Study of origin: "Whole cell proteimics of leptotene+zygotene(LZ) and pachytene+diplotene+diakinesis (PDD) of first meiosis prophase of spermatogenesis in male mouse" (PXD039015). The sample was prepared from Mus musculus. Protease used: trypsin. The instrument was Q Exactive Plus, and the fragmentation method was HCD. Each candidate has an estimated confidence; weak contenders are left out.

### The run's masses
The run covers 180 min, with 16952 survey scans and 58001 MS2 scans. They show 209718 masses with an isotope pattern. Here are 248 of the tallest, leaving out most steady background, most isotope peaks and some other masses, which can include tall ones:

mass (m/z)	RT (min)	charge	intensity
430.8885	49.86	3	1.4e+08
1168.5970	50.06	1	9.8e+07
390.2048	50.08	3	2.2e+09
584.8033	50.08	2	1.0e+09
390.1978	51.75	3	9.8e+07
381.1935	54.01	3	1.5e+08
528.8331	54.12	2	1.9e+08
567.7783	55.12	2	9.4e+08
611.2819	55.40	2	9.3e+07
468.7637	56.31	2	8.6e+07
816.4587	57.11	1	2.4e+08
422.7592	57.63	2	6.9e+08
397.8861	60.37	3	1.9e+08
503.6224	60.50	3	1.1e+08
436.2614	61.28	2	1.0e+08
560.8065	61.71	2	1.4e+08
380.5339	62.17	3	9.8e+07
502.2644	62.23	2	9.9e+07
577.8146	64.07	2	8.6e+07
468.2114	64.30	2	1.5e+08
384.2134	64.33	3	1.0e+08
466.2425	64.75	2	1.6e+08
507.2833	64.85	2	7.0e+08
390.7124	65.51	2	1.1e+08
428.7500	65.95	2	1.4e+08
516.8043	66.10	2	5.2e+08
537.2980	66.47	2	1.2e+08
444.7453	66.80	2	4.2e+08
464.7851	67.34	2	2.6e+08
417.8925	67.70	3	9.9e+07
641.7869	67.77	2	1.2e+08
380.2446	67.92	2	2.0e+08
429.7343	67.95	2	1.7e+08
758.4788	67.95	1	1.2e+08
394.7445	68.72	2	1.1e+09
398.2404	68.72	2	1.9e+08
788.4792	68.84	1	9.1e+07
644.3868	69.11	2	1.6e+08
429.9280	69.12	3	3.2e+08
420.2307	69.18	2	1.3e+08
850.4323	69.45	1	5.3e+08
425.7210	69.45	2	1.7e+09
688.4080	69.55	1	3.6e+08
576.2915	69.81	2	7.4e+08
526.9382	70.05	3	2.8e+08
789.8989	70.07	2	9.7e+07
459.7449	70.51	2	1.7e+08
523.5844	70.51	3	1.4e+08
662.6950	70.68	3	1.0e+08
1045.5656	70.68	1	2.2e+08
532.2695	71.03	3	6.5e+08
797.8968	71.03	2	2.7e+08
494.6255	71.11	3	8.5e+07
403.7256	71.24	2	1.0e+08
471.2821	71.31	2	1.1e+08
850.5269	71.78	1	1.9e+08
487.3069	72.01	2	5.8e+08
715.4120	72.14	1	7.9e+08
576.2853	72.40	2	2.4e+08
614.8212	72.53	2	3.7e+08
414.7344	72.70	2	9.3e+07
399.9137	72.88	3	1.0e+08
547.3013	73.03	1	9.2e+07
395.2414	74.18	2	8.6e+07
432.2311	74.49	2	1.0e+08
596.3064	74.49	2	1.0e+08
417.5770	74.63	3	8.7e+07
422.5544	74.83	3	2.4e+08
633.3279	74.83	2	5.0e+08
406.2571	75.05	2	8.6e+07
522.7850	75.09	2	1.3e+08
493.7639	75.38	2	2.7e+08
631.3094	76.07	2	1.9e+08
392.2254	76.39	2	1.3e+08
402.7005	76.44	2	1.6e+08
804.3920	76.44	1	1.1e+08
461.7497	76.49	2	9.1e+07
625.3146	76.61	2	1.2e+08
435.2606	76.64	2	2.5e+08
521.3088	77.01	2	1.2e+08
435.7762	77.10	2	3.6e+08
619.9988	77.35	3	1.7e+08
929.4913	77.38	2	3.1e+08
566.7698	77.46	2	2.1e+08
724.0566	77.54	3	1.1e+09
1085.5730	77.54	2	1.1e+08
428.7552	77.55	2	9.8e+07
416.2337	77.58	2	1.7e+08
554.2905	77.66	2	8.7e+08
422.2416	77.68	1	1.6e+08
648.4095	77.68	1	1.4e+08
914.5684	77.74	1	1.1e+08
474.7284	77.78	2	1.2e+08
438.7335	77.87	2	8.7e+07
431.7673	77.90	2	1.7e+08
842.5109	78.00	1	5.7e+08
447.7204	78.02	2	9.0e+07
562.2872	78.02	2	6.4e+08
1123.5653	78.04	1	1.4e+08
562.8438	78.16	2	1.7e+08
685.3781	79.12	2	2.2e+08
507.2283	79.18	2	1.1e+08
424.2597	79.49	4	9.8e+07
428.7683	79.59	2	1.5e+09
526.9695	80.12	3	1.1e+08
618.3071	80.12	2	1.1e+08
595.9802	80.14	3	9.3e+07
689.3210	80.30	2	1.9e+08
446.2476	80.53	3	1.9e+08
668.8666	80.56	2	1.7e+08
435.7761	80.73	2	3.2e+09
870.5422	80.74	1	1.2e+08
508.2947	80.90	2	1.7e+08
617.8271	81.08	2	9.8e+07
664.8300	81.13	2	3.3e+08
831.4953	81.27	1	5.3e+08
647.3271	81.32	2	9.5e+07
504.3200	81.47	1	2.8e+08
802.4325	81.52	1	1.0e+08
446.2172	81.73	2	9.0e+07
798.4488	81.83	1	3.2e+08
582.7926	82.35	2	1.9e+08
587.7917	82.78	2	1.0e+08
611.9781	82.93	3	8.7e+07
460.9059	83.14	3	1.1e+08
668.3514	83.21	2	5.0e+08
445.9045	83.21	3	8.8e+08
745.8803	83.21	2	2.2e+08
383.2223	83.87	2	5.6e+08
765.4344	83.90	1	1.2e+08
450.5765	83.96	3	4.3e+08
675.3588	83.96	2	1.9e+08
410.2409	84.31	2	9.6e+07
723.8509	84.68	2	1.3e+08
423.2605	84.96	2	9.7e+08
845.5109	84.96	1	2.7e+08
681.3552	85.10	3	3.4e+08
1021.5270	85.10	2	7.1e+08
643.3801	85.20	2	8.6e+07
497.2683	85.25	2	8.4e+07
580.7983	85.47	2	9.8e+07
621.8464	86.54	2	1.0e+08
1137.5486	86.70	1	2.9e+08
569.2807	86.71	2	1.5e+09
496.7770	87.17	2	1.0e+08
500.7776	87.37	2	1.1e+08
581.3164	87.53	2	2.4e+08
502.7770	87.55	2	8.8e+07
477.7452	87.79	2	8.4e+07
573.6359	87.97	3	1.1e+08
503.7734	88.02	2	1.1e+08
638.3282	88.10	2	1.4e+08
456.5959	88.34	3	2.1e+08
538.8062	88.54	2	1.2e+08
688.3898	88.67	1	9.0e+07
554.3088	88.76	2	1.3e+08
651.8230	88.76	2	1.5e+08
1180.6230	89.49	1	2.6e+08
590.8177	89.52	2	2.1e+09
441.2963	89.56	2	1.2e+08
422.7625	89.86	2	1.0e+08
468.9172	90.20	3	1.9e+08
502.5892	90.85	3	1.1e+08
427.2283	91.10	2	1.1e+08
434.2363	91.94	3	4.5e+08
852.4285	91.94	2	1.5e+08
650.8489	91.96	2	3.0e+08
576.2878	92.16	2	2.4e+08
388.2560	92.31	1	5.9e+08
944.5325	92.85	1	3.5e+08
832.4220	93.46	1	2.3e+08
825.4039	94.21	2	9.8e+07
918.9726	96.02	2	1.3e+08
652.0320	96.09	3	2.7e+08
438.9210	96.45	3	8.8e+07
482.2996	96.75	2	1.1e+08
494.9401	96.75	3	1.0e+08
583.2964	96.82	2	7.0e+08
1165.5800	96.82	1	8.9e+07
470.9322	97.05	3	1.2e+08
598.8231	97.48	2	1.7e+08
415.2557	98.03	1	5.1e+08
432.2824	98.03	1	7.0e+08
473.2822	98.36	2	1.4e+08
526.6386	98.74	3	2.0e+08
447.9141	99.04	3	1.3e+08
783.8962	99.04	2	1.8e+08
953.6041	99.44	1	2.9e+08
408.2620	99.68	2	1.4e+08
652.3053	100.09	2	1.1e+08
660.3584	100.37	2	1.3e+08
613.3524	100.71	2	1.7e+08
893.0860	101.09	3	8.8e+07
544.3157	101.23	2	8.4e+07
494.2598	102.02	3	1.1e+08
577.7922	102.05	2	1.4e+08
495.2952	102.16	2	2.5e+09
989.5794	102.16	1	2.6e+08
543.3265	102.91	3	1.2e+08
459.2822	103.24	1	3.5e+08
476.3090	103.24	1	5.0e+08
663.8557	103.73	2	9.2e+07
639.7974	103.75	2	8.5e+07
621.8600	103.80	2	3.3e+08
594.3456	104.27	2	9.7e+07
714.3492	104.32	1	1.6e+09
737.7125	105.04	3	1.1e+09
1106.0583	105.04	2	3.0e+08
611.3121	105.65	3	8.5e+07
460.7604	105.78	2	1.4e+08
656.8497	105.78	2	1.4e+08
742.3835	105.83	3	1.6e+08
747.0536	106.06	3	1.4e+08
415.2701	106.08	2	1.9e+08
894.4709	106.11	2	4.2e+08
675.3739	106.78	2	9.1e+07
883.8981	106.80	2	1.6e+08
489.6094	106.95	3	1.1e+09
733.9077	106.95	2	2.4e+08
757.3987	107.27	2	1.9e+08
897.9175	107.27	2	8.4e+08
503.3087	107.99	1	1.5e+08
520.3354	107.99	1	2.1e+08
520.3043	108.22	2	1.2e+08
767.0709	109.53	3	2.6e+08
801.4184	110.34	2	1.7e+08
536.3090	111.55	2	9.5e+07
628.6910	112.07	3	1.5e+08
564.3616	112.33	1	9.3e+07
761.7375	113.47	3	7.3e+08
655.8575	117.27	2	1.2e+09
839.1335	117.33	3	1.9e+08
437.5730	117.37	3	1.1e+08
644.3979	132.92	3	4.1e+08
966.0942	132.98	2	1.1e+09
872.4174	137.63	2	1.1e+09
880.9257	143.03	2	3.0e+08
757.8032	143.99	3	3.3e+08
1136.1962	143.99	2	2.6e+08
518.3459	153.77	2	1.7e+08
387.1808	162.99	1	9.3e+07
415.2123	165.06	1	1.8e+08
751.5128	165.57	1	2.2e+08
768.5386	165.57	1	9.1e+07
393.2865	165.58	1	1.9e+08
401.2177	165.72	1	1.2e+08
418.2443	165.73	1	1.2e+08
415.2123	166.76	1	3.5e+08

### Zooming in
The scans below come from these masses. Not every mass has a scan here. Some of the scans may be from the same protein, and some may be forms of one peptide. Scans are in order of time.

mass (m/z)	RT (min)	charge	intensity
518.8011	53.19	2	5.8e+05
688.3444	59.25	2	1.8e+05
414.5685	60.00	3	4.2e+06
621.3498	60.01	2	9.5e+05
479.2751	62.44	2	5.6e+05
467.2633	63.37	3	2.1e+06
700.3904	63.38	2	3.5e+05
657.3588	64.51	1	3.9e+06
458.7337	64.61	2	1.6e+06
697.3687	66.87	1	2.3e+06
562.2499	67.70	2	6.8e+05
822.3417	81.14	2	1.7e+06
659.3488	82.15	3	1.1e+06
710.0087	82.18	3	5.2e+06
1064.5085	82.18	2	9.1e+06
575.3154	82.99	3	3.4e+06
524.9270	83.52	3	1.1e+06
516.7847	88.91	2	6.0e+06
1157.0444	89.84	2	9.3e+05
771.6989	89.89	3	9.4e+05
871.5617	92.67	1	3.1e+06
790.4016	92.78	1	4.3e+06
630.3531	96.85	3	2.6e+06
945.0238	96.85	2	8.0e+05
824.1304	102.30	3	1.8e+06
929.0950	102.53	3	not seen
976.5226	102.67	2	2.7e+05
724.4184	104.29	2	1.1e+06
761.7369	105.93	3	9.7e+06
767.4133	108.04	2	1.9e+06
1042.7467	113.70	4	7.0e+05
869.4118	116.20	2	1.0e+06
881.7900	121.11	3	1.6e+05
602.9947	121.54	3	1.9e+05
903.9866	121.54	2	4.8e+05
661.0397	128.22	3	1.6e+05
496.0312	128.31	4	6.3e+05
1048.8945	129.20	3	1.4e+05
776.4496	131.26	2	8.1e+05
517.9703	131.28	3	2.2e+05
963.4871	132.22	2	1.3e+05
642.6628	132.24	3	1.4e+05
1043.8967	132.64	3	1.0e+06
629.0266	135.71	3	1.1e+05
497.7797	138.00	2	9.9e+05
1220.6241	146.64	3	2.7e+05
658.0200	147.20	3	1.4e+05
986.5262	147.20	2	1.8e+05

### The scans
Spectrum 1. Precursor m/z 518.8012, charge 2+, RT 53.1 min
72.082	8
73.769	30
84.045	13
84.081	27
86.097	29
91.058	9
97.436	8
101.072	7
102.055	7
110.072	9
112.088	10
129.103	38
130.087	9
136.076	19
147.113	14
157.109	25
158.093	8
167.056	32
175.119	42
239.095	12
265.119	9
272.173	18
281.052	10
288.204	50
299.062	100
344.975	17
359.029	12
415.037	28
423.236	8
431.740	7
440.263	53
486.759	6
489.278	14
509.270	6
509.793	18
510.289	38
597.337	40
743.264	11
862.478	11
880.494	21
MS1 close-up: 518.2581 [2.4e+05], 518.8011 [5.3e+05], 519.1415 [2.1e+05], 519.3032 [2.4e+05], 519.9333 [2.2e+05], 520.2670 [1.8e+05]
Putative peptide: RPLTEPPAR
Probability: 0.90
Protein: UBX domain-containing protein 7 (Ubxn7, G5E8R8)
Interpreted peaks: imm(E-H2O) at 84.045 | imm(L/I) at 86.097 | imm(E) at 102.055 | imm(R-NH3) at 112.088 | y1-H2O at 157.109 | y1-NH3 at 158.093 | y1 at 175.119 | y4-NH3 at 423.236 | b8^2 at 431.740 | y4 at 440.263 | precursor-H2O^2 at 509.793 | precursor-NH3^2 at 510.289 | b5 at 597.337 | b8 at 862.478 | y8 at 880.494

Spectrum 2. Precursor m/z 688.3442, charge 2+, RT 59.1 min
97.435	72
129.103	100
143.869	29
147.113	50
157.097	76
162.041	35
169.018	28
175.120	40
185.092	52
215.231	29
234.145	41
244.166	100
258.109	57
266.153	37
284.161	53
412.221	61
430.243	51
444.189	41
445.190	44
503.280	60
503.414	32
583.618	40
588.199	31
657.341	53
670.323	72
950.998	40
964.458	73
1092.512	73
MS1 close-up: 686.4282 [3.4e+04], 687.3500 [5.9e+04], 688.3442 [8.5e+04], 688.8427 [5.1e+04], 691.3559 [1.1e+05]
Putative peptide: SPVQSAESSPTASK
Probability: 0.90
Protein: Testis-expressed protein 2 (Tex2, Q6ZPJ0)
Interpreted peaks: y1-H2O at 129.103 | y1 at 147.113 | a2 at 157.097 | b2 at 185.092 | y2 at 234.145 | b3-H2O at 266.153 | b3 at 284.161 | b4 at 412.221 | y5 at 503.280 | y10 at 964.458 | y11 at 1092.512

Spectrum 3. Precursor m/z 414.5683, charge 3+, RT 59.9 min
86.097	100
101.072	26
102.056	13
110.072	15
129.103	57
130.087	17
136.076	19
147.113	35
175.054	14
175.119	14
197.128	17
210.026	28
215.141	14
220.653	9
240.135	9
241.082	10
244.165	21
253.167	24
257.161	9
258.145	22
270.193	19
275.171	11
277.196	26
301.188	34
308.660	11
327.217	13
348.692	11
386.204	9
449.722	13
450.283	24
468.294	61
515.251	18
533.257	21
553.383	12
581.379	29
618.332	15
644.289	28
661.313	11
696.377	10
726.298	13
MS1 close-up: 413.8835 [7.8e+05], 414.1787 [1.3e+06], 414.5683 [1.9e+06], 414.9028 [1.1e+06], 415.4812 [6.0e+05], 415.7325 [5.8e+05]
Putative peptide: LRPTLQEEQK
Probability: 0.99
Protein: Caprin-2 (Caprin2, Q05A80)
Interpreted peaks: imm(L/I) at 86.097 | imm(Q) at 101.072 | imm(E) at 102.056 | y1-H2O at 129.103 | y1-NH3 at 130.087 | y1 at 147.113 | b3-H2O^2 at 175.119 | internal-TL-H2O at 197.128 | internal-TL at 215.141 | b2-NH3 at 253.167 | y2-H2O at 257.161 | y2-NH3 at 258.145 | b2 at 270.193 | y2 at 275.171 | y3-H2O at 386.204 | b4-H2O at 450.283 | b4 at 468.294 | y4-H2O at 515.251 | y4 at 533.257 | a5 at 553.383 | b5 at 581.379 | y5-NH3 at 644.289 | y5 at 661.313

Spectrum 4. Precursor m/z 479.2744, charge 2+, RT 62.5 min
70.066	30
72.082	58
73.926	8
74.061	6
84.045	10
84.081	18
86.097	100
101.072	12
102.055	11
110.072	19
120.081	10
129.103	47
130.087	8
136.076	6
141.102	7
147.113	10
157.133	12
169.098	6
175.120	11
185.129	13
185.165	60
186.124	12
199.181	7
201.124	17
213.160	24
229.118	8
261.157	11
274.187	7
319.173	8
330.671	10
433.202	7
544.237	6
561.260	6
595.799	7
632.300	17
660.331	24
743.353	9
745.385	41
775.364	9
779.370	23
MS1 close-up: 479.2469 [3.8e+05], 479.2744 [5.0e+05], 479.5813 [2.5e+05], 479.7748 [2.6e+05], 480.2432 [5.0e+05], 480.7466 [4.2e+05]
Putative peptide: VILAQGDNK
Probability: 0.99
Protein: DNA-directed RNA polymerase III subunit RPC2 (Polr3b, P59470)
Interpreted peaks: imm(V) at 72.082 | imm(Q-NH3) at 84.045 | imm(K-NH3) at 84.081 | imm(L/I) at 86.097 | imm(Q) at 101.072 | y1-H2O at 129.103 | y1-NH3 at 130.087 | y1 at 147.113 | internal-LA-CO at 157.133 | internal-LA at 185.129 | a2 at 185.165 | b2 at 213.160 | y2 at 261.157 | y4 at 433.202 | y5-NH3 at 544.237 | y5 at 561.260 | y6 at 632.300 | y7 at 745.385

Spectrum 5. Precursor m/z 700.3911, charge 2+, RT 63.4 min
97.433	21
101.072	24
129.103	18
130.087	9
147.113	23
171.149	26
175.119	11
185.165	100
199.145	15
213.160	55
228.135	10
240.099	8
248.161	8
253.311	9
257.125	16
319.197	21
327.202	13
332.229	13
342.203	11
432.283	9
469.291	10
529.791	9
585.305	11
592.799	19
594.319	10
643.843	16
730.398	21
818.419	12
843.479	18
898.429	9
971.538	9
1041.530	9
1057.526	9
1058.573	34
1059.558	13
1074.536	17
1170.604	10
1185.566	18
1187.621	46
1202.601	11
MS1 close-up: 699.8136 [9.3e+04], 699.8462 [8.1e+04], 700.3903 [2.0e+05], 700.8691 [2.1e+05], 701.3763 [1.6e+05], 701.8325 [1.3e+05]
Putative peptide: IVESQINFHGKK
Probability: 0.99
Protein: Deleted in azoospermia-like (Dazl, Q64368)
Interpreted peaks: imm(Q) at 101.072 | y1-H2O at 129.103 | y1-NH3 at 130.087 | y1 at 147.113 | a2 at 185.165 | b2 at 213.160 | internal-IN at 228.135 | y3 at 332.229 | b3 at 342.203 | y4 at 469.291 | y9^2 at 529.791 | y10-H2O^2 at 585.305 | y10^2 at 594.319 | y11^2 at 643.843 | y6 at 730.398 | y7 at 843.479 | y8 at 971.538 | y9-NH3 at 1041.530 | y9 at 1058.573 | y10-NH3 at 1170.604 | y10 at 1187.621
Likely interfering peptide: VVQQQQEEIATK (2+, m/z 700.87): b2 at 199.145 | y2 at 248.161 | y3 at 319.197 | b3 at 327.202 | y4 at 432.283 | y9 at 1074.536 | y10 at 1202.601

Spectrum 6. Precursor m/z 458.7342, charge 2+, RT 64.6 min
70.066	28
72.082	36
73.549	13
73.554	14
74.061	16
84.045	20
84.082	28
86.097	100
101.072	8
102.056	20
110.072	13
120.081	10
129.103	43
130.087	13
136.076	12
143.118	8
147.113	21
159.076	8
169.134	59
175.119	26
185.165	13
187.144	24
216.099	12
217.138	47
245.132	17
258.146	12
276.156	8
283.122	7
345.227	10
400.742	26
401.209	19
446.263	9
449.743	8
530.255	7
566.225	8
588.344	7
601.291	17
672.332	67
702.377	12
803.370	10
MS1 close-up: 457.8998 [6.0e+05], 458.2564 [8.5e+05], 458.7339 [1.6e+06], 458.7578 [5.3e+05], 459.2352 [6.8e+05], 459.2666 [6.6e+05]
Putative peptide: LMAAEPER
Probability: 0.99
Protein: Protein HGH1 homolog (Hgh1, Q8C3I8)
Interpreted peaks: imm(P) at 70.066 | imm(E-H2O) at 84.045 | imm(L/I) at 86.097 | imm(E) at 102.056 | y1 at 175.119 | a2 at 217.138 | b2 at 245.132 | y3 at 401.209 | y4 at 530.255 | y5 at 601.291 | y6 at 672.332 | y7 at 803.370

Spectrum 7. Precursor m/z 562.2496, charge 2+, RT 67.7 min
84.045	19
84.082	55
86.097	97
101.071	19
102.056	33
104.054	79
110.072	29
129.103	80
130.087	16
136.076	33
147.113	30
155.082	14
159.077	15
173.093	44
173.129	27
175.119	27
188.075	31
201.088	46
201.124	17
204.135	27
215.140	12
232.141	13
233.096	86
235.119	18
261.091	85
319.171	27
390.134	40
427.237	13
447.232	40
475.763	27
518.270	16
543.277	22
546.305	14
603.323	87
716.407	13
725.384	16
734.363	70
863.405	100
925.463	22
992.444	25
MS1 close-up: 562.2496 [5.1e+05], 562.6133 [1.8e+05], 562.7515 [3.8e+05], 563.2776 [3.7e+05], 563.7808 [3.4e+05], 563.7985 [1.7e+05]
Putative peptide: MEEMGVQSGR
Probability: 0.99
Protein: Protein CASC3 (Casc3, Q8K3W3)
Interpreted peaks: imm(E-H2O) at 84.045 | imm(Q) at 101.071 | imm(E) at 102.056 | imm(M) at 104.054 | y1 at 175.119 | y2 at 232.141 | a2 at 233.096 | b2 at 261.091 | y3 at 319.171 | b3 at 390.134 | y4 at 447.232 | y5 at 546.305 | y6 at 603.323 | y7 at 734.363 | y8 at 863.405 | y9 at 992.444

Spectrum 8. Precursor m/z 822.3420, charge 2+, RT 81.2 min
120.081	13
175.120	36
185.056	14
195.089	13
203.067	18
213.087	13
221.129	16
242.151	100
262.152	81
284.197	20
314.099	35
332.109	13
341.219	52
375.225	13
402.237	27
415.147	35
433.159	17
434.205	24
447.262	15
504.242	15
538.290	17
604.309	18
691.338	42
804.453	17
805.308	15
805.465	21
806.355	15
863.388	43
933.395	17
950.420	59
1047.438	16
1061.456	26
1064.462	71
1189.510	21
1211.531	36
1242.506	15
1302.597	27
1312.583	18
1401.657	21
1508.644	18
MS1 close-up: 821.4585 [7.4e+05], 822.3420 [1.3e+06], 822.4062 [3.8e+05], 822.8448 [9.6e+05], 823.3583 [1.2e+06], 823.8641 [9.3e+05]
Putative peptide: DSETFNSGDSGLGDSR
Probability: 0.90
Protein: Caprin-2 (Caprin2, Q05A80)
Interpreted peaks: imm(F) at 120.081 | y1 at 175.120 | b2-H2O at 185.056 | b2 at 203.067 | y2 at 262.152 | b3-H2O at 314.099 | b3 at 332.109 | b4-H2O at 415.147 | b4 at 433.159 | y4 at 434.205 | y6 at 604.309 | y7 at 691.338 | y9 at 863.388 | y10-NH3 at 933.395 | y10 at 950.420 | y11-NH3 at 1047.438 | y11 at 1064.462 | y12 at 1211.531 | y13 at 1312.583
Likely interfering peptide: IQVLQQQADDAEER (2+, m/z 821.91): b2 at 242.151 | b3 at 341.219 | y4 at 504.242 | y9 at 1061.456 | y10 at 1189.510 | y11 at 1302.597 | y12 at 1401.657

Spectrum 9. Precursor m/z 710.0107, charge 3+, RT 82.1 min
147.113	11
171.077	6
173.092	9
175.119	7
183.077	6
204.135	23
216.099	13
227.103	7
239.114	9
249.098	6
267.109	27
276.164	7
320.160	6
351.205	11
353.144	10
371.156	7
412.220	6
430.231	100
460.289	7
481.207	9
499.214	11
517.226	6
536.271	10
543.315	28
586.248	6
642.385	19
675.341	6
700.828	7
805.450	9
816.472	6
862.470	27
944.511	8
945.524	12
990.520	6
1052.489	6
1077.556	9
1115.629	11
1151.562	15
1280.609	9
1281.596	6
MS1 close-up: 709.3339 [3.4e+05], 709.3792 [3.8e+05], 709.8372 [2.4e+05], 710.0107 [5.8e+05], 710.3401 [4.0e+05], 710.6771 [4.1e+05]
Putative peptide: EASTQSSSATTSQGYVLPEGK
Probability: 0.99
Protein: Deleted in azoospermia-like (Dazl, Q64368)
Interpreted peaks: y1 at 147.113 | a2 at 173.092 | b2-H2O at 183.077 | y2 at 204.135 | internal-QS at 216.099 | internal-PE at 227.103 | internal-GYV at 320.160 | b4-H2O at 371.156 | y4-H2O at 412.220 | y4 at 430.231 | b5-H2O at 499.214 | b5 at 517.226 | y5 at 543.315 | b6-H2O at 586.248 | y6 at 642.385 | y7 at 805.450 | y8 at 862.470 | y9 at 990.520 | y10 at 1077.556

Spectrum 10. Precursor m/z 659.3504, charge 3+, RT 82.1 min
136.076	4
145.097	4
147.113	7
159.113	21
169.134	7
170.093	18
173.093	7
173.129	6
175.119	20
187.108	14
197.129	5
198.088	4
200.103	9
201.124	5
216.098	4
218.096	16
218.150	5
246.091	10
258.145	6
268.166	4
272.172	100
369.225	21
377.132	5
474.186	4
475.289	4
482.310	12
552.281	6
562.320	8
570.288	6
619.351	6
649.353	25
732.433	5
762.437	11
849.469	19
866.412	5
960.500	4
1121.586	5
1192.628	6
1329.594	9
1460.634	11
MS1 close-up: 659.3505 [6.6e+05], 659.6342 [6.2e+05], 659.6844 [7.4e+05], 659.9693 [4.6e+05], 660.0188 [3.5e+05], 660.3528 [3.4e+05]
Putative peptide: SVAQTTPVAGSQSLSSGTVAK
Probability: 0.75
Interpreted peaks: y1 at 147.113 | y3^2 at 159.113 | b2 at 187.108 | internal-AGS-H2O at 198.088 | y2-NH3 at 201.124 | internal-AGS at 216.098 | y2 at 218.150 | b3 at 258.145 | internal-PVA at 268.166 | y5 at 475.289 | y6 at 562.320 | b6-H2O at 570.288 | y7 at 649.353 | y8 at 762.437 | y9 at 849.469 | y10-NH3 at 960.500 | y12 at 1121.586 | y13 at 1192.628

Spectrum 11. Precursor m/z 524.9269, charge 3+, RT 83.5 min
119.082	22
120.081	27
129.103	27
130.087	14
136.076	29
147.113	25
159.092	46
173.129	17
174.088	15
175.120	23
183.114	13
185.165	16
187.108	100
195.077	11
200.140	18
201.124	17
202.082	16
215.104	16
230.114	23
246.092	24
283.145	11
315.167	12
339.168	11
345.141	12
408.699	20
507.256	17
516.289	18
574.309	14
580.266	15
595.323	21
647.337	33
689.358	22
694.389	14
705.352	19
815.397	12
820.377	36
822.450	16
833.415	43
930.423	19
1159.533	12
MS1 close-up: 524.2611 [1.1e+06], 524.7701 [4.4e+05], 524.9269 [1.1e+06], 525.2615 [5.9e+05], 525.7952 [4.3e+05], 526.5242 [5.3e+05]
Putative peptide: NSLVTQDDYFKDK
Probability: 0.99
Protein: Deleted in azoospermia-like (Dazl, Q64368)
Interpreted peaks: imm(F) at 120.081 | y1-H2O at 129.103 | y1-NH3 at 130.087 | imm(Y) at 136.076 | y1 at 147.113 | a2 at 174.088 | y3-NH3^2 at 187.108 | b2 at 202.082 | b3 at 315.167 | internal-TQD at 345.141 | y9^2 at 580.266 | y6 at 815.397 | y7 at 930.423 | y9 at 1159.533

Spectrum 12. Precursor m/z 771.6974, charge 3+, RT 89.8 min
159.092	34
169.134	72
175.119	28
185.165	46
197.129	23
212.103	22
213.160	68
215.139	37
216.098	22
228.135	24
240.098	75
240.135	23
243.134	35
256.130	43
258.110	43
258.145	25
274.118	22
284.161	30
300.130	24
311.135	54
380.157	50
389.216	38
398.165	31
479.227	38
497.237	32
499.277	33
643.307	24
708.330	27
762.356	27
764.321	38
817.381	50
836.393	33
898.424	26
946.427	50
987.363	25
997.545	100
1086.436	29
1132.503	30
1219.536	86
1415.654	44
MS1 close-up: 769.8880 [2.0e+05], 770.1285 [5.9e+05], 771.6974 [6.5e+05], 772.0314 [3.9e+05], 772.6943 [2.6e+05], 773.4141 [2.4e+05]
Putative peptide: EQASVQPGTPVSWENNAENQK
Probability: 0.90
Protein: Caprin-2 (Caprin2, Q05A80)
Interpreted peaks: imm(W) at 159.092 | internal-PV-CO at 169.134 | internal-PV at 197.129 | internal-VQ at 228.135 | b2-H2O at 240.098 | internal-PGT at 256.130 | b2 at 258.110 | y2-NH3 at 258.145 | internal-SW at 274.118 | internal-PVS at 284.161 | internal-NNA at 300.130 | b3-H2O at 311.135 | y3 at 389.216 | b4-H2O at 398.165 | b5-H2O at 497.237 | b6 at 643.307 | y12^2 at 708.330 | y7 at 817.381 | b9 at 898.424 | y8 at 946.427 | y9 at 1132.503 | y10 at 1219.536 | y12 at 1415.654

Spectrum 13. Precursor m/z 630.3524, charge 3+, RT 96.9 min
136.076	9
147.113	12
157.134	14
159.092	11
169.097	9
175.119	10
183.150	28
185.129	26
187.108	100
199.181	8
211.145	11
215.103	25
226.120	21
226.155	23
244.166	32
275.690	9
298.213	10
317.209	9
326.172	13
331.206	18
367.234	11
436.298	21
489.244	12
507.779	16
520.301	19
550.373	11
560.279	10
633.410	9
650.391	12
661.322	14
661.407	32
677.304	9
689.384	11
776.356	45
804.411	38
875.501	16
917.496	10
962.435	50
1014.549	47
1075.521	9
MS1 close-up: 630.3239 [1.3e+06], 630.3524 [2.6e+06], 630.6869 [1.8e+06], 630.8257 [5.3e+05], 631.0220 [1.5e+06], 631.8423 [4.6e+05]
Putative peptide: DVPKPLPQPIDSSSALPK
Probability: 0.90
Protein: Caprin-2 (Caprin2, Q05A80)
Interpreted peaks: y1 at 147.113 | a2 at 187.108 | b2 at 215.103 | y2-H2O at 226.155 | y2 at 244.166 | internal-PID at 326.172 | y10^2 at 507.779 | b6 at 650.391 | internal-PKPLPQ at 661.407 | y7 at 689.384 | y8 at 804.411 | b8 at 875.501 | y9 at 917.496 | y10 at 1014.549

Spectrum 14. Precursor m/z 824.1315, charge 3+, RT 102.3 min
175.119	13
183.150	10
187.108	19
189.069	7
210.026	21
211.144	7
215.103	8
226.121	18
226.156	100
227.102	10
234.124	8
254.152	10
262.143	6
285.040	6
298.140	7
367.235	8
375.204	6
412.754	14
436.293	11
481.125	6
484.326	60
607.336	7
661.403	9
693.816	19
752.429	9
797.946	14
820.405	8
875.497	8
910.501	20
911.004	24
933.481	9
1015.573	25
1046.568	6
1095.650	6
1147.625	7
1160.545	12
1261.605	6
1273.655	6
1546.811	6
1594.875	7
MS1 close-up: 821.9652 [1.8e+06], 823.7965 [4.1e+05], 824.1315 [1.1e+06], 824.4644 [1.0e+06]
Putative peptide: DVPKPLPQPIDSSSALPKDPVLR as its M+1 isotope
Probability: 0.90
Protein: Caprin-2 (Caprin2, Q05A80)
Interpreted peaks: y1 at 175.119 | a2 at 187.108 | b2 at 215.103 | y7^2 at 412.754 | internal-PKPL at 436.293 | y4 at 484.326 | internal-PKPLPQ at 661.403 | y21^3 at 752.429 | y15^2 at 797.946 | b8 at 875.497 | y17^2 at 910.501 | y17^2 13C at 911.004 | y19^2 at 1015.573 | y10 at 1095.650 | y15 at 1594.875

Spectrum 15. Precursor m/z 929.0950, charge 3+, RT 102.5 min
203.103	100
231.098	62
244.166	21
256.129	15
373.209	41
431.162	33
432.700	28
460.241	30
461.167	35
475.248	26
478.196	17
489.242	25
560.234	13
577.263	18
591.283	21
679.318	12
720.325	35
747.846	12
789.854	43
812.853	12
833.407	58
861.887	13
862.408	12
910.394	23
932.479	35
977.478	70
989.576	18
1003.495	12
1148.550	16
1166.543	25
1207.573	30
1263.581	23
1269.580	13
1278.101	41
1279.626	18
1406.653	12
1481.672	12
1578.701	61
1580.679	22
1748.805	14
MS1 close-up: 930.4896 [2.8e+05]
Putative peptide: TEPGTATNHQGLPSMDSEVLEMSPEK
Probability: 0.90
Protein: UBX domain-containing protein 7 (Ubxn7, G5E8R8)
Interpreted peaks: a2 at 203.103 | b2 at 231.098 | internal-PGT at 256.129 | y3 at 373.209 | internal-PSMD at 431.162 | y4 at 460.241 | y5 at 591.283 | y6 at 720.325 | y14^2 at 789.854 | y7 at 833.407 | y8 at 932.479 | y10 at 1148.550 | b12 at 1207.573 | y11 at 1263.581 | y24-NH3^2 at 1269.580 | y24^2 at 1278.101 | y13 at 1481.672 | y14 at 1578.701 | y16 at 1748.805

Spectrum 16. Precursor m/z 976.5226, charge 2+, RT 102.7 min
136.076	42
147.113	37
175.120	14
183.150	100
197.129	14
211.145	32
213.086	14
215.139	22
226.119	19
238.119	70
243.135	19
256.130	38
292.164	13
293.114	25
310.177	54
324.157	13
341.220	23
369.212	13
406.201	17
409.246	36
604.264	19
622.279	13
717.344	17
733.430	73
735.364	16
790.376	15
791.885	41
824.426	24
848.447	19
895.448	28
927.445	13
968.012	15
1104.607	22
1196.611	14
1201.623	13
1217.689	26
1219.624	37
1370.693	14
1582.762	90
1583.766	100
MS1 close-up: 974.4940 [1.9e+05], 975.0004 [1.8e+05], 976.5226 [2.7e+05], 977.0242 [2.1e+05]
Putative peptide: ELYESILQKDPQVVYK
Probability: 0.99
Protein: Phosphatidate cytidylyltransferase, mitochondrial (Tamm41, Q3TUH1)
Interpreted peaks: imm(Y) at 136.076 | y1 at 147.113 | internal-DP at 213.086 | a2 at 215.139 | internal-PQ at 226.119 | b2 at 243.135 | internal-YE at 293.114 | y2 at 310.177 | b3 at 406.201 | y3 at 409.246 | b5-H2O at 604.264 | b5 at 622.279 | b6-H2O at 717.344 | y6 at 733.430 | b6 at 735.364 | b7 at 848.447 | precursor-NH3^2 at 968.012 | b9 at 1104.607 | b10-H2O at 1201.623 | y10 at 1217.689 | b10 at 1219.624

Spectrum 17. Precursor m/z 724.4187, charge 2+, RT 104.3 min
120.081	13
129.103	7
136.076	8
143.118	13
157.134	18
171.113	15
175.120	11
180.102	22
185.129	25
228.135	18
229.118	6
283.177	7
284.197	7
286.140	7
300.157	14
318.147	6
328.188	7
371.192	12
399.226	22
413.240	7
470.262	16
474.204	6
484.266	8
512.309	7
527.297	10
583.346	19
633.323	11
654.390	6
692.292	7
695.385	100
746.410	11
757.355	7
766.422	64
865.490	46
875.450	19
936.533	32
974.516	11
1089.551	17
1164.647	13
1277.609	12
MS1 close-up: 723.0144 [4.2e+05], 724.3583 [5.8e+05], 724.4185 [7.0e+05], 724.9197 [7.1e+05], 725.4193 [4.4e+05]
Putative peptide: ALVDLAVAPAPAPSR
Probability: 0.99
Protein: Protein HGH1 homolog (Hgh1, Q8C3I8)
Interpreted peaks: internal-AV-CO at 143.118 | a2 at 157.134 | internal-AV at 171.113 | y1 at 175.120 | b2 at 185.129 | internal-DL at 229.118 | b3 at 284.197 | internal-DLA at 300.157 | internal-LVD at 328.188 | b4 at 399.226 | b5 at 512.309 | y5 at 527.297 | b6 at 583.346 | y7 at 695.385 | y8 at 766.422 | y9 at 865.490 | y10 at 936.533 | y12 at 1164.647

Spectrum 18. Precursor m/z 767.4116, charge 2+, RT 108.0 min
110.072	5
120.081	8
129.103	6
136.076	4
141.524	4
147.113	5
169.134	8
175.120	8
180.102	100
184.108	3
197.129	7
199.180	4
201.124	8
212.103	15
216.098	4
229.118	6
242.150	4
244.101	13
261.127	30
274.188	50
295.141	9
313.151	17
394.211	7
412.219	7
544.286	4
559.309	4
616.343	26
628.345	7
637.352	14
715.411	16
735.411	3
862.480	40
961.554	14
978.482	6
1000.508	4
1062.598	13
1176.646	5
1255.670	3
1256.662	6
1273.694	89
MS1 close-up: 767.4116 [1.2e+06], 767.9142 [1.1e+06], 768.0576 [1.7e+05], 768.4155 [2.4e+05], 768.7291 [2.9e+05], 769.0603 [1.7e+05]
Putative peptide: IM(+15.99)PNTVFVGGIDVR
Probability: 0.99
Protein: Deleted in azoospermia-like (Dazl, Q64368)
Interpreted peaks: imm(F) at 120.081 | y1 at 175.120 | internal-PN-CO at 184.108 | b2-CH4SO at 197.129 | internal-TV at 201.124 | internal-PN at 212.103 | internal-NT at 216.098 | internal-ID at 229.118 | b2 at 261.127 | y2 at 274.188 | internal-PNT-H2O at 295.141 | internal-PNT at 313.151 | internal-PNTV at 412.219 | y6 at 616.343 | y12-H2O^2 at 628.345 | y12^2 at 637.352 | y7 at 715.411 | precursor-CH4SO^2 at 735.411 | y8 at 862.480 | y9 at 961.554 | y10 at 1062.598 | y11 at 1176.646 | y12-NH3 at 1256.662 | y12 at 1273.694

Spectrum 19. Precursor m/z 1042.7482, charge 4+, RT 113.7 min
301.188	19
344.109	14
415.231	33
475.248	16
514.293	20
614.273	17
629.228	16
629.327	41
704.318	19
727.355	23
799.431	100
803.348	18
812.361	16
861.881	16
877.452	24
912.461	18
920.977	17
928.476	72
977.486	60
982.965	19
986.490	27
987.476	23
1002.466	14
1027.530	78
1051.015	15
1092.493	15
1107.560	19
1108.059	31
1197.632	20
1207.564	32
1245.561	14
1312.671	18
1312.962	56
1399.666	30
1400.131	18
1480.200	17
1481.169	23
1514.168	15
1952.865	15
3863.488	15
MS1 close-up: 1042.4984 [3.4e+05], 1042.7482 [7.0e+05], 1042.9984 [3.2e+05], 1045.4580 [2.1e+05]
Putative peptide: TEPGTATNHQGLPSMDSEVLEMSPEKSDGIVEGIDVNGPK as its M+2 isotope
Probability: 0.90
Protein: UBX domain-containing protein 7 (Ubxn7, G5E8R8)
Interpreted peaks: y3 at 301.188 | y4 at 415.231 | y5 at 514.293 | y6 at 629.327 | y8 at 799.431 | y17^2 at 877.452 | y18-NH3^2 at 912.461 | y18^2 at 920.977 | y9 at 928.476 | y19-H2O^2 at 977.486 | y19^2 at 986.490 | y10 at 1027.530 | y20^2 at 1051.015 | y21^2 at 1107.560 | y21^2 13C at 1108.059 | y12 at 1197.632 | b12 at 1207.564 | y13 at 1312.671 | y28^2 at 1480.200 | b19 at 1952.865

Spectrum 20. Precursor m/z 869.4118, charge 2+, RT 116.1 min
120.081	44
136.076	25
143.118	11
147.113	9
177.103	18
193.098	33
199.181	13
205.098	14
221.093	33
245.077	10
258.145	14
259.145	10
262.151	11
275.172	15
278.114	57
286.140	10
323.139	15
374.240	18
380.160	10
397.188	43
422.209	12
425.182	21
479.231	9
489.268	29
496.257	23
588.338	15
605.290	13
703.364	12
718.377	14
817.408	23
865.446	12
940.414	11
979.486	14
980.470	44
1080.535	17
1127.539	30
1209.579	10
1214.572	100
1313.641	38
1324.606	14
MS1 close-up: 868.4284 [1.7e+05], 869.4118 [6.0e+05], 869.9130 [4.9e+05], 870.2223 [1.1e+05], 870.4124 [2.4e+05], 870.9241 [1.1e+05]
Putative peptide: GYGFVSFYNDVDVQK
Probability: 0.99
Protein: Deleted in azoospermia-like (Dazl, Q64368)
Interpreted peaks: imm(F) at 120.081 | imm(Y) at 136.076 | y1 at 147.113 | internal-GF-CO at 177.103 | a2 at 193.098 | internal-GF at 205.098 | b2 at 221.093 | y2-NH3 at 258.145 | y2 at 275.172 | b3 at 278.114 | y3 at 374.240 | a4 at 397.188 | b4 at 425.182 | y4 at 489.268 | y5 at 588.338 | y6 at 703.364 | y7 at 817.408 | y8 at 980.470 | y9 at 1127.539 | y10 at 1214.572 | y11 at 1313.641

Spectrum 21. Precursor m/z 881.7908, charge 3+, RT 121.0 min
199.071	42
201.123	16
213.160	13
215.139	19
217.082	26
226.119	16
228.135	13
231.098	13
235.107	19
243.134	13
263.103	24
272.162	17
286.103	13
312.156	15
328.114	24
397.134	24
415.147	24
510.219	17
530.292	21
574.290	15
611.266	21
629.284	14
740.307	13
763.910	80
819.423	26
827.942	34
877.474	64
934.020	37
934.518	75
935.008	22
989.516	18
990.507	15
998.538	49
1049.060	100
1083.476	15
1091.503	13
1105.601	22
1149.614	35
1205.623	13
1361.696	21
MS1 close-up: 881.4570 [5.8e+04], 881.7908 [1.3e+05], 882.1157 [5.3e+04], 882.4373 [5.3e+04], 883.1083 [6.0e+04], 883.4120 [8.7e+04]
Putative peptide: ESESLTELVQPEIQPQEFLNRR as its M+1 isotope
Probability: 0.90
Protein: Caprin-2 (Caprin2, Q05A80)
Interpreted peaks: b2-H2O at 199.071 | internal-SL at 201.123 | internal-LV at 213.160 | internal-LT at 215.139 | b2 at 217.082 | internal-QP at 226.119 | internal-VQ at 228.135 | internal-TE at 231.098 | internal-EL at 243.134 | b3-H2O at 328.114 | b4-H2O at 415.147 | y8^2 at 530.292 | b6-H2O at 629.284 | y12^2 at 763.910 | y13-NH3^2 at 819.423 | y13^2 at 827.942 | y14^2 at 877.474 | y15^2 at 934.020 | y15^2 13C at 934.518 | y16^2 at 998.538 | y17^2 at 1049.060 | y18^2 at 1105.601

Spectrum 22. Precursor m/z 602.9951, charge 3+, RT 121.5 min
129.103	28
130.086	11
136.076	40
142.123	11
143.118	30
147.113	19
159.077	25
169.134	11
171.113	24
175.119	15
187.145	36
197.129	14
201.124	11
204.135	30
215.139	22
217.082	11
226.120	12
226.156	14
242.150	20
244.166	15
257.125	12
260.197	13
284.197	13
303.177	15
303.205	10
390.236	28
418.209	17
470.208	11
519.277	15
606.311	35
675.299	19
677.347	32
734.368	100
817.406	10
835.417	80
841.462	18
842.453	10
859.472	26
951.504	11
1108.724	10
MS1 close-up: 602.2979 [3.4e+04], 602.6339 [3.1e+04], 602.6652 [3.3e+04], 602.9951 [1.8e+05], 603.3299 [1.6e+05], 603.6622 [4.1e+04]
Putative peptide: GLIQQFTAITGASESVGK
Probability: 0.99
Protein: UBX domain-containing protein 7 (Ubxn7, G5E8R8)
Interpreted peaks: y1-H2O at 129.103 | y1-NH3 at 130.086 | a2 at 143.118 | y1 at 147.113 | internal-TG at 159.077 | b2 at 171.113 | internal-IT-CO at 187.145 | internal-IT-H2O at 197.129 | y2 at 204.135 | internal-IT at 215.139 | internal-SE at 217.082 | internal-IQ at 242.150 | internal-QQ at 257.125 | b3 at 284.197 | y3 at 303.205 | y4 at 390.236 | y9^2 at 418.209 | y5 at 519.277 | y6 at 606.311 | y7 at 677.347 | y8 at 734.368 | y9-H2O at 817.406 | y9 at 835.417 | b8-H2O at 841.462 | b8-NH3 at 842.453 | b8 at 859.472

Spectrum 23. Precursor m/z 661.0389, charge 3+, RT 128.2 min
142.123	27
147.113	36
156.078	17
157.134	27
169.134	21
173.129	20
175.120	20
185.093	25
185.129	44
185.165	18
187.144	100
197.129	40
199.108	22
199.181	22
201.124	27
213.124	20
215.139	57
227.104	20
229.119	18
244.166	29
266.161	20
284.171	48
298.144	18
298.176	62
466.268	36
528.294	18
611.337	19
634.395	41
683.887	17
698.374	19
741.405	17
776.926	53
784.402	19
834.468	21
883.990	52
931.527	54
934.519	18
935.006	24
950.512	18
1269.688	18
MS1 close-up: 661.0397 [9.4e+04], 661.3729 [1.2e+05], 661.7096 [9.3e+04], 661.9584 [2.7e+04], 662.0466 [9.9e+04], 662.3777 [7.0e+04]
Putative peptide: LTTLADLFRPPIDLMHK
Probability: 0.99
Protein: UBX domain-containing protein 7 (Ubxn7, G5E8R8)
Interpreted peaks: y1 at 147.113 | internal-LA-CO at 157.134 | internal-LA at 185.129 | a2 at 187.144 | b2-H2O at 197.129 | internal-DL-CO at 201.124 | b2 at 215.139 | internal-DL at 229.119 | y2-H2O at 266.161 | y2 at 284.171 | b3-H2O at 298.176 | y4 at 528.294 | y11^2 at 683.887 | y12^2 at 741.405 | y13^2 at 776.926 | y15^2 at 883.990 | y16^2 at 934.519 | y8 at 950.512
Likely interfering peptide: LLDLENIQIPEAPPPVPK (3+, m/z 661.71): y2 at 244.166 | y6 at 634.395 | b6 at 698.374 | y8 at 834.468 | y9 at 931.527

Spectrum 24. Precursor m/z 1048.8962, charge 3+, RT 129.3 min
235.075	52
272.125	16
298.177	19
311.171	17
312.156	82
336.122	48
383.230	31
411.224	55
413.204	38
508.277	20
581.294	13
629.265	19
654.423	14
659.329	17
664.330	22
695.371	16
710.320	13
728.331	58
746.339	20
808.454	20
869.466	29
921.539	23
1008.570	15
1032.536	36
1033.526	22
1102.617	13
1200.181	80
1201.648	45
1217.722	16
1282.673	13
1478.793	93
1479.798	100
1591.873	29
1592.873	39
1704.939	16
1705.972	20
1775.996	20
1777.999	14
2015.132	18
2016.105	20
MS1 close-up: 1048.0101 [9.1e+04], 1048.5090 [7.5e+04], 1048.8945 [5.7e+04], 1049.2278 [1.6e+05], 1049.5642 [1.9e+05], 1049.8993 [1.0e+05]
Putative peptide: SM(+15.99)TPVDVPVTSPAAAILPVHIYPLPQQMR
Probability: 0.90
Protein: Caprin-2 (Caprin2, Q05A80)
Interpreted peaks: b2 at 235.075 | b3-CH4SO at 272.125 | internal-TPV at 298.177 | internal-PAAA at 311.171 | internal-PVD at 312.156 | b3 at 336.122 | internal-PVDV at 411.224 | internal-TPVD at 413.204 | internal-PVDVP at 508.277 | b6-H2O at 629.265 | y5 at 659.329 | b7-H2O at 728.331 | b7 at 746.339 | y7 at 869.466 | y8 at 1032.536 | y10 at 1282.673 | y12 at 1478.793 | y12 13C at 1479.798 | y13 at 1591.873 | y13 13C at 1592.873 | y15 at 1775.996 | y18 at 2015.132

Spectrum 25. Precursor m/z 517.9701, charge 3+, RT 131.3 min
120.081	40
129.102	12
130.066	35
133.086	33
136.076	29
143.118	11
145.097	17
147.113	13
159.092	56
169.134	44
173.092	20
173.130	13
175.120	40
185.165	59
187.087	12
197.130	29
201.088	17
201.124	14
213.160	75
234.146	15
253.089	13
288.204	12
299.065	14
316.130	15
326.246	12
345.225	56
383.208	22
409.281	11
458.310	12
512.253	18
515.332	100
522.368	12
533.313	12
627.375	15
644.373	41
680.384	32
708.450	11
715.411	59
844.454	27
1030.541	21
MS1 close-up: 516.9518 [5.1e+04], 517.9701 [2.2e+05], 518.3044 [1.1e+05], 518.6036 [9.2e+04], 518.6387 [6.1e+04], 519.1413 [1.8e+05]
Putative peptide: VLLPVWEAEGLGLR
Probability: 0.99
Protein: E3 ubiquitin-protein ligase HECTD3 (Hectd3, Q3U487)
Interpreted peaks: imm(W) at 159.092 | internal-PV-CO at 169.134 | internal-EA-CO at 173.092 | y1 at 175.120 | a2 at 185.165 | internal-PV at 197.130 | internal-EA at 201.088 | b2 at 213.160 | y2 at 288.204 | internal-WE at 316.130 | b3 at 326.246 | y3 at 345.225 | internal-PVW at 383.208 | y4 at 458.310 | internal-PVWE at 512.253 | y5 at 515.332 | b5 at 522.368 | y6 at 644.373 | b6 at 708.450 | y7 at 715.411 | y8 at 844.454 | y9 at 1030.541

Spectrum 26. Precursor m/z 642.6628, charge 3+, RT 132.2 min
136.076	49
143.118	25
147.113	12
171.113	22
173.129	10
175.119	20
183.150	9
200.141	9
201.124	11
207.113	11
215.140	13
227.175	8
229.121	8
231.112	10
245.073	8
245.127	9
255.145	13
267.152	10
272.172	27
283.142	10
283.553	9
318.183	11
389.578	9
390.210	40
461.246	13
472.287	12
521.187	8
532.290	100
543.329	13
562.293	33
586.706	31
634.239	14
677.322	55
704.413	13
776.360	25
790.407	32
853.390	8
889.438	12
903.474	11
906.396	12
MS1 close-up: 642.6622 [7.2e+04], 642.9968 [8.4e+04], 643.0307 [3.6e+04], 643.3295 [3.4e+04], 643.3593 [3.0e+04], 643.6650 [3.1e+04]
Putative peptide: AVFFDLDNTLIDTAGASR
Probability: 0.99
Protein: N-acylneuraminate-9-phosphatase (Nanp, Q9CPT3)
Interpreted peaks: a2 at 143.118 | b2 at 171.113 | y1 at 175.119 | y2-NH3 at 245.127 | b3 at 318.183 | y4 at 390.210 | y5 at 461.246 | y6 at 562.293 | y7 at 677.322 | y8 at 790.407

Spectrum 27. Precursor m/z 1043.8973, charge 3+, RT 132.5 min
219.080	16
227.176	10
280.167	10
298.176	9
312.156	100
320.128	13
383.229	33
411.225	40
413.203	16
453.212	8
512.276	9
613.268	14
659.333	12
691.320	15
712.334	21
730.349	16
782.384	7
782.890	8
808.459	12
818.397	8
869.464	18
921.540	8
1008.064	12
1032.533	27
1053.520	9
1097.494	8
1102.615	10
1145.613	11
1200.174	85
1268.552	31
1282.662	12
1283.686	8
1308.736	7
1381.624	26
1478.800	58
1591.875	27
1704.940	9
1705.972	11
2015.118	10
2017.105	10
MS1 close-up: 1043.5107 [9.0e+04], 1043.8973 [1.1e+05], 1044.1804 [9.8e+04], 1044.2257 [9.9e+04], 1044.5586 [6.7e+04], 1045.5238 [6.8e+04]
Putative peptide: SMTPVDVPVTSPAAAILPVHIYPLPQQMR as its M+1 isotope
Probability: 0.90
Protein: Caprin-2 (Caprin2, Q05A80)
Interpreted peaks: b2 at 219.080 | internal-IL at 227.176 | internal-TPV-H2O at 280.167 | internal-TPV at 298.176 | internal-PVD at 312.156 | b3 at 320.128 | internal-PVDV at 411.225 | internal-TPVD at 413.203 | b6-H2O at 613.268 | y5 at 659.333 | b7-H2O at 712.334 | b7 at 730.349 | y7 at 869.464 | y18^2 at 1008.064 | y8 at 1032.533 | y9 at 1145.613 | y22^2 at 1200.174 | y10 at 1282.662 | y12 at 1478.800 | y13 at 1591.875 | y14 at 1704.940 | y18 at 2015.118

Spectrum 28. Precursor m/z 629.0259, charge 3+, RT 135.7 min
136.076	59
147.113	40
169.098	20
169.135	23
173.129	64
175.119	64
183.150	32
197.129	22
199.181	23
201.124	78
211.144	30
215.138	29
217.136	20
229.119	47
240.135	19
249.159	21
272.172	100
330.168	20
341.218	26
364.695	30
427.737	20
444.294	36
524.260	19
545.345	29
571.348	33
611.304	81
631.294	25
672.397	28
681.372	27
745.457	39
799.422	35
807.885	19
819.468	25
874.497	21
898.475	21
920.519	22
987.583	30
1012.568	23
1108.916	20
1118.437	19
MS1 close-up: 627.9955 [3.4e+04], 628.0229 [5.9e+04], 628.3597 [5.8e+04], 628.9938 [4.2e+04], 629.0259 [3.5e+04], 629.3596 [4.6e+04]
Putative peptide: ERPVVM(+15.99)AVLESLTGVLR
Probability: 0.99
Protein: Importin-4 (Ipo4, Q8VI75)
Interpreted peaks: y1 at 175.119 | internal-LES at 330.168 | b6^2 at 364.695 | y4 at 444.294 | y5 at 545.345 | y7 at 745.457 | b7 at 799.422 | y8 at 874.497 | b8 at 898.475 | y9 at 987.583

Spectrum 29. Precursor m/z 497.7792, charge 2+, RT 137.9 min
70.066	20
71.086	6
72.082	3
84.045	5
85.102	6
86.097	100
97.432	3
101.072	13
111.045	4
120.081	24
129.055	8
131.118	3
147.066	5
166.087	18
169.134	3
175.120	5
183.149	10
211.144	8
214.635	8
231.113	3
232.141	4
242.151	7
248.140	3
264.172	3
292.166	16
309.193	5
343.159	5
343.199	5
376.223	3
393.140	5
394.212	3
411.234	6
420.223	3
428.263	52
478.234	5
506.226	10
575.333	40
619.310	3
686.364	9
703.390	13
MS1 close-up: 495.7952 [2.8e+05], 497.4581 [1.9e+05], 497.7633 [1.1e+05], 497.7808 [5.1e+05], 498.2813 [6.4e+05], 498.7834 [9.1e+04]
Putative peptide: YKQKYHK
Probability: 0.60
Protein: Vomeronasal type-1 receptor (Vmn1r81, A0A2I3BPG7), if the peptide is right
Interpreted peaks: imm(Q-NH3) at 84.045 | imm(Q) at 101.072 | a2 at 264.172 | b2 at 292.166 | b3 at 420.223 | y4 at 575.333 | y5-NH3 at 686.364 | y5 at 703.390

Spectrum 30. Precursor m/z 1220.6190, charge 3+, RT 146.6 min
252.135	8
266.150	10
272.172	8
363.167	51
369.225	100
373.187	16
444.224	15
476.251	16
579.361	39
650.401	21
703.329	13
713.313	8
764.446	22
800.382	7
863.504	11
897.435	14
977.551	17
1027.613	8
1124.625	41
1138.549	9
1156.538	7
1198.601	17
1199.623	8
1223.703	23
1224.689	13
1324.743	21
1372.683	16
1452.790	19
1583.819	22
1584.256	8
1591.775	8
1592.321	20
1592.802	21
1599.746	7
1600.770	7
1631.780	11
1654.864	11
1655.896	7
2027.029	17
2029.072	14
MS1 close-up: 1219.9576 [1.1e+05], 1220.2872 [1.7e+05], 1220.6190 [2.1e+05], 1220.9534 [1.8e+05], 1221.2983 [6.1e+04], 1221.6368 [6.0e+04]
Putative peptide: SFQLPPASGSSEAISTAPFQAMQTVFNVNAPLPPR as its M+2 isotope
Probability: 0.85
Also possible: SFQLPPASGSSEAISTAPFQ(+0.98)AMQTVFNVNAPLPPR as its M+1 isotope (0.10)
Protein: Caprin-2 (Caprin2, Q05A80)
Interpreted peaks for the first candidate: internal-PPA at 266.150 | y2 at 272.172 | b3 at 363.167 | y3 at 369.225 | internal-PFQ at 373.187 | internal-APFQ at 444.224 | b4 at 476.251 | y5 at 579.361 | y6 at 650.401 | internal-PFQAMQ at 703.329 | y7 at 764.446 | y8 at 863.504 | y9 at 977.551 | y10 at 1124.625 | y11 at 1223.703 | y12 at 1324.743 | b14 at 1372.683 | y13 at 1452.790 | y14 at 1583.819 | y31^2 at 1591.775 | b17 at 1631.780 | y15 at 1654.864 | y18 at 2027.029

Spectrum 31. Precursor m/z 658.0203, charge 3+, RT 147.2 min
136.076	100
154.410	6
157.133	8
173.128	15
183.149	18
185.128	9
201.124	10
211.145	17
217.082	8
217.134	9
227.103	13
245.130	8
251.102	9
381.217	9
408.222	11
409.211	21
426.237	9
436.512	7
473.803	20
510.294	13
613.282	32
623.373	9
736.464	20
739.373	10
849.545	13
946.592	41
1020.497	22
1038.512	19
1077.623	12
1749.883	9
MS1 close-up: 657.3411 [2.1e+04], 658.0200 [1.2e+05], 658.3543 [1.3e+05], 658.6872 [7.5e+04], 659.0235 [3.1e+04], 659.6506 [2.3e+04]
Putative peptide: ISSYSEEVMPLLLSYLK
Probability: 0.90
Protein: Importin-4 (Ipo4, Q8VI75)
Interpreted peaks: imm(Y) at 136.076 | a2 at 173.128 | internal-PL-CO at 183.149 | b2 at 201.124 | internal-PL at 211.145 | internal-SE at 217.082 | internal-SY at 251.102 | y8^2 at 473.803 | y4 at 510.294 | y5 at 623.373 | y6 at 736.464 | y7 at 849.545 | y8 at 946.592 | y9 at 1077.623

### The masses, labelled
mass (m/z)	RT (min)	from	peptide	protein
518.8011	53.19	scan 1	RPLTEPPAR	Ubxn7
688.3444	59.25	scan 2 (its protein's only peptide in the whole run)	SPVQSAESSPTASK	Tex2 (rests on one peptide)
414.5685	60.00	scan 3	LRPTLQEEQK	Caprin2
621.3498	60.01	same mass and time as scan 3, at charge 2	LRPTLQEEQK	Caprin2
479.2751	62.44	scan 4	VILAQGDNK	Polr3b
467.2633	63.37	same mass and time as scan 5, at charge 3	IVESQINFHGKK	Dazl
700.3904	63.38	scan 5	IVESQINFHGKK	Dazl
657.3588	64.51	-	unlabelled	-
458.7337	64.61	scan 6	LMAAEPER	Hgh1
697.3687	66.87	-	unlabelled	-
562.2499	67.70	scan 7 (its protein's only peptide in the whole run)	MEEMGVQSGR	Casc3 (rests on one peptide)
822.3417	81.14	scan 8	DSETFNSGDSGLGDSR	Caprin2
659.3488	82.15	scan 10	SVAQTTPVAGSQSLSSGTVAK (uncertain)	-
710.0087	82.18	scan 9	EASTQSSSATTSQGYVLPEGK	Dazl
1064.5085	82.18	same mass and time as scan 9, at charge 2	EASTQSSSATTSQGYVLPEGK	Dazl
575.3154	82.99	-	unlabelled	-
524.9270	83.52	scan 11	NSLVTQDDYFKDK	Dazl
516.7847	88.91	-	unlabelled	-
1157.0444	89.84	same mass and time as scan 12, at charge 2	EQASVQPGTPVSWENNAENQK	Caprin2
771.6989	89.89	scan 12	EQASVQPGTPVSWENNAENQK	Caprin2
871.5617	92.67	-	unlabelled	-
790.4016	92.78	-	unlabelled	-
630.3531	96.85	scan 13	DVPKPLPQPIDSSSALPK	Caprin2
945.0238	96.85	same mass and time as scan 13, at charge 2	DVPKPLPQPIDSSSALPK	Caprin2
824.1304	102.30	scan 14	DVPKPLPQPIDSSSALPKDPVLR as its M+1 isotope	Caprin2
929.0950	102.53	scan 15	TEPGTATNHQGLPSMDSEVLEMSPEK	Ubxn7
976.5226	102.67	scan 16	ELYESILQKDPQVVYK	Tamm41
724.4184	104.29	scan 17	ALVDLAVAPAPAPSR	Hgh1
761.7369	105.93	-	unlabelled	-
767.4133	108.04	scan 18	IM(+15.99)PNTVFVGGIDVR	Dazl
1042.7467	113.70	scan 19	TEPGTATNHQGLPSMDSEVLEMSPEKSDGIVEGIDVNGPK as its M+2 isotope	Ubxn7
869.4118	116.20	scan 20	GYGFVSFYNDVDVQK	Dazl
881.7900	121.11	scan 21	ESESLTELVQPEIQPQEFLNRR as its M+1 isotope	Caprin2
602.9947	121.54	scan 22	GLIQQFTAITGASESVGK	Ubxn7
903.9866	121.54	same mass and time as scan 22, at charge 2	GLIQQFTAITGASESVGK	Ubxn7
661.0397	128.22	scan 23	LTTLADLFRPPIDLMHK	Ubxn7
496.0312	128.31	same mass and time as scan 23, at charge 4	LTTLADLFRPPIDLMHK	Ubxn7
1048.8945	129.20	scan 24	SM(+15.99)TPVDVPVTSPAAAILPVHIYPLPQQMR	Caprin2
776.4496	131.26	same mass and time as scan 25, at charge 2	VLLPVWEAEGLGLR	Hectd3
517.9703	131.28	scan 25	VLLPVWEAEGLGLR	Hectd3
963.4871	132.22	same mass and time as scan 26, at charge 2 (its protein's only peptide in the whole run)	AVFFDLDNTLIDTAGASR	Nanp (rests on one peptide)
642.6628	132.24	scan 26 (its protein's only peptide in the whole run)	AVFFDLDNTLIDTAGASR	Nanp (rests on one peptide)
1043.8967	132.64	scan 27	SMTPVDVPVTSPAAAILPVHIYPLPQQMR as its M+1 isotope	Caprin2
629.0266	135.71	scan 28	ERPVVM(+15.99)AVLESLTGVLR	Ipo4
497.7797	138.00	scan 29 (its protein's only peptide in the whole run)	YKQKYHK (uncertain)	Vmn1r81, if the peptide is right (rests on one peptide)
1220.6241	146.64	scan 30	SFQLPPASGSSEAISTAPFQAMQTVFNVNAPLPPR as its M+2 isotope	Caprin2
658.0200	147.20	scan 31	ISSYSEEVMPLLLSYLK	Ipo4
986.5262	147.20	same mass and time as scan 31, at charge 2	ISSYSEEVMPLLLSYLK	Ipo4

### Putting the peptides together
- Scans 1, 15, 19, 22 and 23: 5 peptides of UBX domain-containing protein 7 (Ubxn7, G5E8R8). These scans cover residues 15-32, 135-151 and 364-412 of its 489 residues.
- Scans 3, 8, 12, 13, 14, 21, 24, 27 and 30: 8 peptides of Caprin-2 (Caprin2, Q05A80). These scans cover residues 267-288, 360-369, 444-464, 502-524, 646-680 and 857-901 of its 1031 residues.
- Scans 5, 9, 11, 18 and 20: 5 peptides of Deleted in azoospermia-like (Dazl, Q64368). These scans cover residues 16-50, 81-107 and 268-280 of its 298 residues.
- Scans 6 and 17: 2 peptides of Protein HGH1 homolog (Hgh1, Q8C3I8). These scans cover residues 72-86 and 152-159 of its 393 residues.
- Scans 28 and 31: 2 peptides of Importin-4 (Ipo4, Q8VI75). These scans cover residues 429-445 and 766-782 of its 1082 residues.